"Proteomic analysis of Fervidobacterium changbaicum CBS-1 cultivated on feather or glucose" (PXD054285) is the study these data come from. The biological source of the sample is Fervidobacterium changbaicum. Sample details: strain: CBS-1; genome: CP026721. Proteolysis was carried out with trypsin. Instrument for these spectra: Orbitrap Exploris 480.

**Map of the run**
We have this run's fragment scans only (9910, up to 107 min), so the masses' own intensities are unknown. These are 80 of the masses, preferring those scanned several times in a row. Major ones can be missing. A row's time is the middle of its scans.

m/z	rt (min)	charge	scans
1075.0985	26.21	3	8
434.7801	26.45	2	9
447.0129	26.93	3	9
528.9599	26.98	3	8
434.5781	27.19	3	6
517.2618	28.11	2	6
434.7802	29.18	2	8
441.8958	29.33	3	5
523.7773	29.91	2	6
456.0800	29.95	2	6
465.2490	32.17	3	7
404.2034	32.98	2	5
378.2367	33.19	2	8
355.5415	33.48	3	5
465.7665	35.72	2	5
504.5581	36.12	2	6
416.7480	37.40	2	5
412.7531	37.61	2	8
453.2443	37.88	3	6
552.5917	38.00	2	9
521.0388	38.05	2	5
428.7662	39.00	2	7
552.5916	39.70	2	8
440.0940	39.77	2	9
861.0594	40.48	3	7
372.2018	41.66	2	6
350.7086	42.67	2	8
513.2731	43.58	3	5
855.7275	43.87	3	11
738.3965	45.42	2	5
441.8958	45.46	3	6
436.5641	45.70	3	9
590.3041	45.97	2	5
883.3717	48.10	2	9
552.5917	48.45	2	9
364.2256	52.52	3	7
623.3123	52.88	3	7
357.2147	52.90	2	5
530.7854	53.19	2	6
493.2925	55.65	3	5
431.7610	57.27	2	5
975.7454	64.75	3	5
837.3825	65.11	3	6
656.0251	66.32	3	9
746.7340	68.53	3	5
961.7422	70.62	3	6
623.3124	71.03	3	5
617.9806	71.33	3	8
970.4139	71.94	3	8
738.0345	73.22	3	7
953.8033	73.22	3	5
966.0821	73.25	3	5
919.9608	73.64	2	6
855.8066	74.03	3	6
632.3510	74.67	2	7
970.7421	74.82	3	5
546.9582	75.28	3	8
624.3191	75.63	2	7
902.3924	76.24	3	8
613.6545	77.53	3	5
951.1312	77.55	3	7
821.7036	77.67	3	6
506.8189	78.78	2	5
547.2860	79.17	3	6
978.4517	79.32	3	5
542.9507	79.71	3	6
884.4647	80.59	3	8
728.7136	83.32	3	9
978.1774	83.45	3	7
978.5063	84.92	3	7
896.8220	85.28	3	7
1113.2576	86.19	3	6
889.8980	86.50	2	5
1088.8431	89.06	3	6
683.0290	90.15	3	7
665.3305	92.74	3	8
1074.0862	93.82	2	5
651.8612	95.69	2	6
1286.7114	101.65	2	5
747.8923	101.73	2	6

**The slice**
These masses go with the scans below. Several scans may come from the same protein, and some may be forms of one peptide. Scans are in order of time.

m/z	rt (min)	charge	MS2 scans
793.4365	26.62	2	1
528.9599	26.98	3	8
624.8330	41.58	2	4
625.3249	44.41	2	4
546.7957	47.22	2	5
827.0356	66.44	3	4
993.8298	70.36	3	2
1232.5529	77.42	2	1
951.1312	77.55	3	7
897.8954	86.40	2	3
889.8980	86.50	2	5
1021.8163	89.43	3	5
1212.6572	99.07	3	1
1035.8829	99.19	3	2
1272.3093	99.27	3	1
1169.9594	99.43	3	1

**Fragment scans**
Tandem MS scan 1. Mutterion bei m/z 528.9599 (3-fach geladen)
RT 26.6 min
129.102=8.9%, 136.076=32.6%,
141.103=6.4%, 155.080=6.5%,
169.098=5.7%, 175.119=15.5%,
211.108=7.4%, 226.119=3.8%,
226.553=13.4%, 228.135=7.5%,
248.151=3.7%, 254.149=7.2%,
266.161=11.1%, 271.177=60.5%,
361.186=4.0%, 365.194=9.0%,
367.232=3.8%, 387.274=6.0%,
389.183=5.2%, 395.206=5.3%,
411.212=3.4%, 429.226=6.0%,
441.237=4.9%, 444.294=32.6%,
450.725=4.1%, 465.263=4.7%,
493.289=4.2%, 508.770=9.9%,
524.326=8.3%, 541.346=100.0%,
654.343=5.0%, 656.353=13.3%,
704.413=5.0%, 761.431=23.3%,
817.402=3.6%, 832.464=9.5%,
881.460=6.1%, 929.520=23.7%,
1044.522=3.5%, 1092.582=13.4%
Putative peptide: VQHKYPAGYPGVIR
Reliability: 99%
Other possibilities: none
Assigned peaks: immonium Y at 136.076, PA-CO internal at 141.103, PG internal at 155.080, PA internal at 169.098, y1 at 175.119, b2-NH3 at 211.108, PAG internal at 226.119, b2 at 228.135, PGV internal at 254.149, HK internal at 266.161, y5++ at 271.177, b3 at 365.194, PGVI internal at 367.232, y3 at 387.274, YPAG internal at 389.183, HKY internal at 429.226, b8++ at 441.237, y4 at 444.294, y9++ at 465.263, b4 at 493.289, y5 at 541.346, b5 at 656.353, y6 at 704.413, y7 at 761.431, y8 at 832.464, b8 at 881.460, y9 at 929.520, b9 at 1044.522, y10 at 1092.582

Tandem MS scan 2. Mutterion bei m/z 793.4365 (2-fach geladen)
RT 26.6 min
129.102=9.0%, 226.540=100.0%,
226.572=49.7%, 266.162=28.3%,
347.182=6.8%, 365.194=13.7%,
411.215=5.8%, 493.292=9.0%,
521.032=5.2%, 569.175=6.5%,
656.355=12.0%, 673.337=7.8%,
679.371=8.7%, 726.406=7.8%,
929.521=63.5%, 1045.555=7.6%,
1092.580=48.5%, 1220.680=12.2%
Putative peptide: VQHKYPAGYPGVIR via the M+1 peak
Reliability: 90%
Other possibilities: none
Assigned peaks: HK internal at 266.162, b3-H2O at 347.182, b3 at 365.194, b4 at 493.292, b5 at 656.355, y12++ at 679.371, y9 at 929.521, y10 at 1092.580, y11 at 1220.680

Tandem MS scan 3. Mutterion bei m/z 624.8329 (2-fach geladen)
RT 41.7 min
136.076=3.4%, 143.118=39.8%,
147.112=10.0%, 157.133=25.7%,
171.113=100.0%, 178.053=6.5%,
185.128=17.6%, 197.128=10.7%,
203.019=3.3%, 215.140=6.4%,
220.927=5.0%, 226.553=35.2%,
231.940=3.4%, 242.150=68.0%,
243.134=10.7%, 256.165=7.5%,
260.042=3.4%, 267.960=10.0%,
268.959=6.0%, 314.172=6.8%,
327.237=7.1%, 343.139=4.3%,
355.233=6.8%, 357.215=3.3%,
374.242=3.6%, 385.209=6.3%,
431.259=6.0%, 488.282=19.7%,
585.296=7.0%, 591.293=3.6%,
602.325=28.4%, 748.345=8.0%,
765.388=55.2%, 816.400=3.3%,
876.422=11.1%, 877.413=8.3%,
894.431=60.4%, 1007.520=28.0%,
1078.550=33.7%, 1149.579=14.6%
Putative peptide: VAALEYNGGNIK
Reliability: 99%
Other possibilities: none
Assigned peaks: immonium Y at 136.076, a2 at 143.118, y1 at 147.112, AL-CO internal at 157.133, b2 at 171.113, AL internal at 185.128, LE-CO internal at 215.140, b3 at 242.150, LE internal at 243.134, AAL internal at 256.165, ALE internal at 314.172, a4 at 327.237, b4 at 355.233, y3-NH3 at 357.215, y3 at 374.242, AALE internal at 385.209, y4 at 431.259, y5 at 488.282, y6-NH3 at 585.296, y6 at 602.325, y7 at 765.388, y8-H2O at 876.422, y8-NH3 at 877.413, y8 at 894.431, y9 at 1007.520, y10 at 1078.550, y11 at 1149.579

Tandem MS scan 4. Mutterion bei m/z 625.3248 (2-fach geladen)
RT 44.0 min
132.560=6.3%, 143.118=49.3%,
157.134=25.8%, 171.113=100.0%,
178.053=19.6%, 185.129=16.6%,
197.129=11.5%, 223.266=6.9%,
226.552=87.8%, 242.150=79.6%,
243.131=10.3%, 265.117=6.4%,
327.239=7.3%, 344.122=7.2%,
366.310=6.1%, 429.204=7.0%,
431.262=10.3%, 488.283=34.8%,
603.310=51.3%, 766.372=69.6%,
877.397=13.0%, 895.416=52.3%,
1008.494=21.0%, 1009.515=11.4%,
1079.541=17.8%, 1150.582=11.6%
Relative to scan 3, the neutral mass is about 0.98 Da heavier. Recurring here: that scan's b2, b3, y4 and y5. Shifted by that mass: that scan's y6 to 603.310, y7 to 766.372, y8 to 895.416, y9 to 1008.494, y10 to 1079.541.
Putative peptide: VAALEYN(deam)GGNIK
Reliability: 99%
Other possibilities: none
Assigned peaks: a2 at 143.118, AL-CO internal at 157.134, b2 at 171.113, AL internal at 185.129, b3 at 242.150, N(deam)GGN internal at 344.122, y4 at 431.262, y5 at 488.283, y6 at 603.310, y7 at 766.372, y8-H2O at 877.397, y8 at 895.416, y9 at 1008.494, y10 at 1079.541, y11 at 1150.582

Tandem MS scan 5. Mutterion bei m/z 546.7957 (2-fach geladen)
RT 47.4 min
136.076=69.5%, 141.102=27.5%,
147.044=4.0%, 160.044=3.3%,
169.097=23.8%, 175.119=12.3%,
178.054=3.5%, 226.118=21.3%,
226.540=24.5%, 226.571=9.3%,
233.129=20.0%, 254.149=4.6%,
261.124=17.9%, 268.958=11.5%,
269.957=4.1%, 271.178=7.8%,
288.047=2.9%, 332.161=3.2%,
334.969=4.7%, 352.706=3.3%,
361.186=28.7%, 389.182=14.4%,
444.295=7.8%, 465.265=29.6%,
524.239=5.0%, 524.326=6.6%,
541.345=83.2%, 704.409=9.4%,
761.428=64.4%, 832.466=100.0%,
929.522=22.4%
Compared with scan 1, this peptide measures about 492.28 Da lighter. The peaks in common include scan 1's y4, y5, y5++, y6, y7, y8, y9 and y9++. Shifted by that mass: scan 1's b8 to 389.182 (b4 here).
Putative peptide: YPAGYPGVIR
Reliability: 99%
Other possibilities: none
Assigned peaks: immonium Y at 136.076, PA-CO internal at 141.102, PA internal at 169.097, y1 at 175.119, PAG internal at 226.118, a2 at 233.129, PGV internal at 254.149, b2 at 261.124, y5++ at 271.178, b3 at 332.161, y6++ at 352.706, a4 at 361.186, b4 at 389.182, y4 at 444.295, y9++ at 465.265, y5-NH3 at 524.326, y5 at 541.345, y6 at 704.409, y7 at 761.428, y8 at 832.466, y9 at 929.522

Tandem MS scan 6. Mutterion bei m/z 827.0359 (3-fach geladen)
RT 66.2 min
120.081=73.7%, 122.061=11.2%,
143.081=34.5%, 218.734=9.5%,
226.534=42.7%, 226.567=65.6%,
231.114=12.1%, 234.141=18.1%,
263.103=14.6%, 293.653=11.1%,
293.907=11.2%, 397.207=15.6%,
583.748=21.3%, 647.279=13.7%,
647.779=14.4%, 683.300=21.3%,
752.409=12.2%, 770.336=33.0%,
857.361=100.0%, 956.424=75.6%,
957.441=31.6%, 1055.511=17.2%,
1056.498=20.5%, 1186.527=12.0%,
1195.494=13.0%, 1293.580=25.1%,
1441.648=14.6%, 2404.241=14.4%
Putative peptide: AAFDYAM(ox)DHGVVMVVSSGNDYSK
Reliability: 90%
Other possibilities: none
Assigned peaks: immonium F at 120.081, b2 at 143.081, VM internal at 231.114, y2 at 234.141, FD internal at 263.103, y3 at 397.207, b12++ at 647.279, b12++ iso1 at 647.779, y6 at 683.300, y7 at 770.336, y8 at 857.361, y9 at 956.424, y10 at 1055.511, y11 at 1186.527, b12 at 1293.580

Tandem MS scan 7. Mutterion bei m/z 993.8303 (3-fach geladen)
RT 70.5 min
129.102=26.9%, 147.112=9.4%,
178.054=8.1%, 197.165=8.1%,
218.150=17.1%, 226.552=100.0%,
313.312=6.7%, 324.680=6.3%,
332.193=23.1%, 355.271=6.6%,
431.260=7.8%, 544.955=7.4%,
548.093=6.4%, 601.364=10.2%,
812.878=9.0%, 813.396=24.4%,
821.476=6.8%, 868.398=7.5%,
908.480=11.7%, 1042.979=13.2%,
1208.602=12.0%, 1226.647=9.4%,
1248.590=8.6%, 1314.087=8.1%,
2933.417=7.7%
Putative peptide: KLIEQTAIDVDEPGFDHYSGYGLVNAK
Reliability: 90%
Other possibilities: none
Assigned peaks: y1-H2O at 129.102, y1 at 147.112, y2 at 218.150, y3 at 332.193, b3 at 355.271, y4 at 431.260, y6 at 601.364, y15++ at 812.878, y16-H2O++ at 868.398, y9 at 908.480, y11 at 1208.602, b11 at 1226.647, y23++ at 1248.590

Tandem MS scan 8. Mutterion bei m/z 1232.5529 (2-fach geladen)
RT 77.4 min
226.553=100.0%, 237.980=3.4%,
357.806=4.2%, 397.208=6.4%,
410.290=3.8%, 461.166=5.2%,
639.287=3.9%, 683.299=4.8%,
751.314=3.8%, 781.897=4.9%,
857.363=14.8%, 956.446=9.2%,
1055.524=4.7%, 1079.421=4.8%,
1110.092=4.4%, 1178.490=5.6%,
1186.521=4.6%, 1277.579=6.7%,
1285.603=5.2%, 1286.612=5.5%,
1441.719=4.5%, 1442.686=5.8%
Putative peptide: AAFDYAMDHGVVMVVSSGNDYSK via the M+1 peak
Reliability: 90%
Other possibilities: none
Assigned peaks: y3 at 397.208, b6 at 639.287, y6 at 683.299, y8 at 857.363, y9 at 956.446, b10 at 1079.421, b11 at 1178.490, y11 at 1186.521, b12 at 1277.579, y12 at 1285.603, y12 iso1 at 1286.612, y14 at 1441.719

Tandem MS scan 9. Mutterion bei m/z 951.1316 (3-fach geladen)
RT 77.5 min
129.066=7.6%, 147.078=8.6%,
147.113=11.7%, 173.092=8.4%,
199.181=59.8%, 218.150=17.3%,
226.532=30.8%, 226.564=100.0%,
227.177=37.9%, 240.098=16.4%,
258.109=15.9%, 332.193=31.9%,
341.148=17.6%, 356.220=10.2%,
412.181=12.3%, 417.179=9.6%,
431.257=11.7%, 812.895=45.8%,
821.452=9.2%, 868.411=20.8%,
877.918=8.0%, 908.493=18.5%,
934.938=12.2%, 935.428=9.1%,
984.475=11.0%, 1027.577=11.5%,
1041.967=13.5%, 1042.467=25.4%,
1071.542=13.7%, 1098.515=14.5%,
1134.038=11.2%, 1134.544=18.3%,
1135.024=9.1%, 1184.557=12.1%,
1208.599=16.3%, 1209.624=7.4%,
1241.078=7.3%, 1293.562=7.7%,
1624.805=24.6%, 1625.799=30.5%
Against scan 7, the neutral mass is about 128.10 Da lighter. Recurring here: scan 7's y1, y2, y3, y4, y9, y11 and y15++. Moved by the same mass, divided by the ion's charge: that scan's b3 to 227.177 (b2 here), y23++ to 1184.557 (y22++ here).
Putative peptide: LIEQTAIDVDEPGFDHYSGYGLVNAK
Reliability: 99%
Other possibilities: none
Assigned peaks: y1 at 147.113, TA internal at 173.092, a2 at 199.181, y2 at 218.150, b2 at 227.177, EQ-H2O internal at 240.098, EQ internal at 258.109, y3 at 332.193, b3 at 356.220, PGFD internal at 417.179, y4 at 431.257, y15++ at 812.895, y8 at 821.452, y16-H2O++ at 868.411, y9 at 908.493, y17++ at 934.938, y18++ at 984.475, y19++ at 1041.967, y19++ iso1 at 1042.467, y10 at 1071.542, y20++ at 1098.515, y21++ at 1134.038, y21++ iso1 at 1134.544, y22++ at 1184.557, y11 at 1208.599, y15 at 1624.805, b15-H2O at 1625.799

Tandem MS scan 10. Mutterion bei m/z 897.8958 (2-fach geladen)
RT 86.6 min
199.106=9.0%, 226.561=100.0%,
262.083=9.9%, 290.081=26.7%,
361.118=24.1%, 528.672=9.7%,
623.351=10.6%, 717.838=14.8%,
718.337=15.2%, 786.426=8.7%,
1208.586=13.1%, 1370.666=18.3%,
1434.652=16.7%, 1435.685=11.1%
Putative peptide: C(cam)EAPEGFM(ox)AYYTALR
Reliability: 90%
Other possibilities: none
Assigned peaks: a2 at 262.083, b2 at 290.081, b3 at 361.118, y5 at 623.351, y12++ at 717.838, y12++ iso1 at 718.337, y6 at 786.426, y10 at 1208.586, y12-CH4SO at 1370.666, y12 at 1434.652

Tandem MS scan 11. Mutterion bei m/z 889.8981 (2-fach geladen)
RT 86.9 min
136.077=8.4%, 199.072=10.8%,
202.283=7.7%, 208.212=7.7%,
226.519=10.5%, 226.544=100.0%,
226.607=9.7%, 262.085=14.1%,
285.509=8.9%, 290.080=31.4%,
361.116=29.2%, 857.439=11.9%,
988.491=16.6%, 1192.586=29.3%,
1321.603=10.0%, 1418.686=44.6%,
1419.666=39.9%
Compared with scan 10, the neutral mass is about 16.00 Da lighter. The peaks in common include that scan's b2 and b3. Moved by the same mass: scan 10's y10 to 1192.586, y12 to 1418.686.
Putative peptide: C(cam)EAPEGFMAYYTALR
Reliability: 90%
Other possibilities: none
Assigned peaks: immonium Y at 136.077, a2 at 262.085, b2 at 290.080, b3 at 361.116, y7 at 857.439, y8 at 988.491, y10 at 1192.586, y11 at 1321.603, y12 at 1418.686

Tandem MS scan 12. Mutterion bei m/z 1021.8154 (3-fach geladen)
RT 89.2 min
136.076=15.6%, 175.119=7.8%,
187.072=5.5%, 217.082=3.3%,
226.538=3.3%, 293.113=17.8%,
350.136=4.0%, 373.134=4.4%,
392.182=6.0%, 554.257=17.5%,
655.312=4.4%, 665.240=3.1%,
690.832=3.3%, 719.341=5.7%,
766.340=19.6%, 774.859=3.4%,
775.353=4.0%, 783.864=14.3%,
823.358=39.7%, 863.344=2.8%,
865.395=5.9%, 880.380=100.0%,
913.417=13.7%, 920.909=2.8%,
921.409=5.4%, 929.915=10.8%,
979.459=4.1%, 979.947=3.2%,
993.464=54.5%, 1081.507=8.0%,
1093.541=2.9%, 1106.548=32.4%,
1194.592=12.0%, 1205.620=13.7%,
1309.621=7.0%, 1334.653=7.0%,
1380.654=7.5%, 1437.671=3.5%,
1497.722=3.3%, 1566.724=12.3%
Putative peptide: TDANGVAHFPAIDAGEYEVIIGGPDSYER
Reliability: 99%
Other possibilities: none
Assigned peaks: immonium Y at 136.076, y1 at 175.119, DA internal at 187.072, b2 at 217.082, EY internal at 293.113, GEY internal at 350.136, DAGE internal at 373.134, YEV internal at 392.182, y4 at 554.257, b13++ at 655.312, b14++ at 690.832, b15++ at 719.341, b16-H2O++ at 774.859, b16-NH3++ at 775.353, b16++ at 783.864, y7 at 823.358, b17++ at 865.395, y8 at 880.380, b9 at 913.417, b18-H2O++ at 920.909, b18-NH3++ at 921.409, b18++ at 929.915, b19++ at 979.459, y9 at 993.464, b11 at 1081.507, y10 at 1106.548, b12 at 1194.592, y11 at 1205.620, b13 at 1309.621, y12 at 1334.653, b14 at 1380.654, b15 at 1437.671, y13 at 1497.722, b16 at 1566.724

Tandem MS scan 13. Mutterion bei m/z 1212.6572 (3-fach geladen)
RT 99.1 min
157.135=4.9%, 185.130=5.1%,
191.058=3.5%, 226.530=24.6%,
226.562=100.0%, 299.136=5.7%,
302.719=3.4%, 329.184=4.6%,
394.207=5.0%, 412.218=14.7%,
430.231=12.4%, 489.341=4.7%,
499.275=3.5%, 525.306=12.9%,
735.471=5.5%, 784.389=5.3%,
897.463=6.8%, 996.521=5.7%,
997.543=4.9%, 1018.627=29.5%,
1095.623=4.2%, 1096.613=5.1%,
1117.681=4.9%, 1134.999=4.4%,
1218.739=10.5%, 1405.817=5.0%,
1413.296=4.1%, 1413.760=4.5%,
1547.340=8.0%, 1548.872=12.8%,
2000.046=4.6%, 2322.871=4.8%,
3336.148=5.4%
Putative peptide: ALSGTLPTAGGATLDIVVTDAYGSWTVPSVFVTLKK
Reliability: 90%
Other possibilities: none
Assigned peaks: a2 at 157.135, b2 at 185.130, b4 at 329.184, b5-H2O at 412.218, b5 at 430.231, y4 at 489.341, b6-H2O at 525.306, y6 at 735.471, b12 at 997.543, y9 at 1018.627, y10 at 1117.681, y11 at 1218.739, y30++ at 1547.340, y14 at 1548.872

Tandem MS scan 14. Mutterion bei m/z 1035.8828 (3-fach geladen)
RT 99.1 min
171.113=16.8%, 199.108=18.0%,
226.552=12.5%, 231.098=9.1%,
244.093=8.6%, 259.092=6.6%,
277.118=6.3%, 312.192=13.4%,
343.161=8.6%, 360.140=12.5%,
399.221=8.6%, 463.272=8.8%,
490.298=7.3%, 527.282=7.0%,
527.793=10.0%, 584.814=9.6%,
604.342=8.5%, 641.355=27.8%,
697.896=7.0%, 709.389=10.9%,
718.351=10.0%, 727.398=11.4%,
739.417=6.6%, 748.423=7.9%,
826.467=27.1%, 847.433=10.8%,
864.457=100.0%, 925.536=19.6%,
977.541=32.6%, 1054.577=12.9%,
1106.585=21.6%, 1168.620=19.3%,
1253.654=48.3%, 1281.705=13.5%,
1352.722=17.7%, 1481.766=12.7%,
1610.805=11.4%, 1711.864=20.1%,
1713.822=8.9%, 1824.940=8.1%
Putative peptide: TPLSGASIVVENLLTEEVFELPYNTNKK
Reliability: 65%
Other possibilities: PTLSGASIVVENLLTEEVFELPYNTNKK (30%)
The order of two neighbouring residues is in doubt.
Assigned peaks (top candidate): a2 at 171.113, b2 at 199.108, TE internal at 231.098, EN internal at 244.093, EE internal at 259.092, FE internal at 277.118, b3 at 312.192, VEN internal at 343.161, TEE internal at 360.140, b4 at 399.221, y4 at 490.298, b6 at 527.282, y5 at 604.342, b8-H2O at 709.389, PYNTNK internal at 718.351, b8 at 727.398, b9 at 826.467, y7-NH3 at 847.433, y7 at 864.457, b10 at 925.536, y8 at 977.541, b11 at 1054.577, y9 at 1106.585, b12 at 1168.620, y10 at 1253.654, b13 at 1281.705, y11 at 1352.722, y12 at 1481.766, y13 at 1610.805, y14 at 1711.864, y15 at 1824.940

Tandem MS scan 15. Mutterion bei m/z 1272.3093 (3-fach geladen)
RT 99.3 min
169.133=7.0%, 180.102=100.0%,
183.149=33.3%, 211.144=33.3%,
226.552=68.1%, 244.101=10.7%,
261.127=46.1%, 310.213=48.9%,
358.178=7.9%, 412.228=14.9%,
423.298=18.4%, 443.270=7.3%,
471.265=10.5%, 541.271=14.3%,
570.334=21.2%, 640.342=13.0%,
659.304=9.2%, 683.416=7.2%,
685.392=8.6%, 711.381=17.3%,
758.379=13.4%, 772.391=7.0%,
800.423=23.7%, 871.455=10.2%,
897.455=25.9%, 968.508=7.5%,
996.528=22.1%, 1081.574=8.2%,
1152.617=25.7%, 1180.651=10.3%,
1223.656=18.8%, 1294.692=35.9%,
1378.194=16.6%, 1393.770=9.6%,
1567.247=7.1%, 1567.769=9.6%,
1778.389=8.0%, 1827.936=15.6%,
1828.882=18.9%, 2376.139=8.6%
Putative peptide: IM(ox)PIVIFDDPALVGGNGYVGDDFVAAGVVWAVEHGAK
Reliability: 90%
Other possibilities: none
Assigned peaks: PI-CO internal at 183.149, PI internal at 211.144, b2 at 261.127, PIV internal at 310.213, b3 at 358.178, y4 at 412.228, PIVI internal at 423.298, a4 at 443.270, b4 at 471.265, y5 at 541.271, b5 at 570.334, y6 at 640.342, b6 at 683.416, PIVIFD internal at 685.392, y7 at 711.381, y8 at 897.455, y9 at 996.528, y11 at 1152.617, y12 at 1223.656, y13 at 1294.692, y28++ at 1378.194, y14 at 1393.770

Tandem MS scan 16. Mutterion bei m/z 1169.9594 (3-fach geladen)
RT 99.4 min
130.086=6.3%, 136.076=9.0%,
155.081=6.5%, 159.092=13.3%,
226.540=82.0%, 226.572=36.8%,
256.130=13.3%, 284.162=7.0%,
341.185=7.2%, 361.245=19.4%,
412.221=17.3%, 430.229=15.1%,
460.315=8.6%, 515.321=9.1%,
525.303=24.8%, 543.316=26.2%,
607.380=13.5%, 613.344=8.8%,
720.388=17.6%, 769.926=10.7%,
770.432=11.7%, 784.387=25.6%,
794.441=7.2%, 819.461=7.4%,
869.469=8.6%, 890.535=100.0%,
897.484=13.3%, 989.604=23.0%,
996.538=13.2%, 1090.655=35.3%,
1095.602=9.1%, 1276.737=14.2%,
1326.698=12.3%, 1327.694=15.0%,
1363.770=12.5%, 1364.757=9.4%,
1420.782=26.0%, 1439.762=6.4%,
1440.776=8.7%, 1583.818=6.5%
Against scan 13, this peptide measures about 128.09 Da lighter. The peaks in common include that scan's b5. Moved by the same mass: scan 13's b12 to 869.469 (b10 here), y4 to 361.245 (y3 here), y6 to 607.380 (y5 here), y9 to 890.535 (y8 here), y10 to 989.604 (y9 here).
Putative peptide: ALSGTLPTAGGATLDIVVTDAYGSWTVPSVFVTLK
Reliability: 90%
Other possibilities: none
Assigned peaks: y1-NH3 at 130.086, immonium Y at 136.076, immonium W at 159.092, VPS internal at 284.162, y3 at 361.245, b5-H2O at 412.221, b5 at 430.229, y4 at 460.315, a6 at 515.321, b6-H2O at 525.303, b6 at 543.316, y5 at 607.380, b9-H2O at 794.441, b10 at 869.469, y8 at 890.535, y9 at 989.604, y10 at 1090.655, y11 at 1276.737, b15 at 1326.698, b15 iso1 at 1327.694, y12 at 1363.770, y13 at 1420.782, b16 at 1439.762, b16 iso1 at 1440.776, y14 at 1583.818

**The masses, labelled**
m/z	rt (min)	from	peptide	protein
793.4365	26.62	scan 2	VQHKYPAGYPGVIR via the M+1 peak	Peptidase S8 (A0ABX5QRB4)
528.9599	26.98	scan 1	VQHKYPAGYPGVIR	Peptidase S8 (A0ABX5QRB4)
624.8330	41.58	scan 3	VAALEYNGGNIK	Peptidase S8 (A0ABX5QRB4)
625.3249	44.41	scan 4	VAALEYN(deam)GGNIK	Peptidase S8 (A0ABX5QRB4)
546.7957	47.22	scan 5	YPAGYPGVIR	Peptidase S8 (A0ABX5QRB4)
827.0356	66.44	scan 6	AAFDYAM(ox)DHGVVMVVSSGNDYSK	Peptidase S8 (A0ABX5QRB4)
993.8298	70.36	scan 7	KLIEQTAIDVDEPGFDHYSGYGLVNAK	Peptidase S8 (A0ABX5QRB4)
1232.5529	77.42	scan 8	AAFDYAMDHGVVMVVSSGNDYSK via the M+1 peak	Peptidase S8 (A0ABX5QRB4)
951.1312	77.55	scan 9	LIEQTAIDVDEPGFDHYSGYGLVNAK	Peptidase S8 (A0ABX5QRB4)
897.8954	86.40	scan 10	C(cam)EAPEGFM(ox)AYYTALR	Peptidase S8 (A0ABX5QRB4)
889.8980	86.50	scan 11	C(cam)EAPEGFMAYYTALR	Peptidase S8 (A0ABX5QRB4)
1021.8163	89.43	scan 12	TDANGVAHFPAIDAGEYEVIIGGPDSYER	Peptidase S8 (A0ABX5QRB4)
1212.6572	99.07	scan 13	ALSGTLPTAGGATLDIVVTDAYGSWTVPSVFVTLKK	Peptidase S8 (A0ABX5QRB4)
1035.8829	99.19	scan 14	TPLSGASIVVENLLTEEVFELPYNTNKK (uncertain)	Peptidase S8 (A0ABX5QRB4), if the peptide is right
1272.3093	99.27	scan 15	IM(ox)PIVIFDDPALVGGNGYVGDDFVAAGVVWAVEHGAK	Peptidase S8 (A0ABX5QRB4)
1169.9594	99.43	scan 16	ALSGTLPTAGGATLDIVVTDAYGSWTVPSVFVTLK	Peptidase S8 (A0ABX5QRB4)

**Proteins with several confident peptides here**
- Scans 1, 2, 3, 4, 5, 6, 7, 8, 9, 10, 11, 12, 13, 15 and 16: 11 peptides of Peptidase S8 (CBS1_04240, A0ABX5QRB4). These scans cover residues 249-285, 302-350, 430-456, 458-493 and 506-549 of its 686 residues. Scan 14 may belong here too.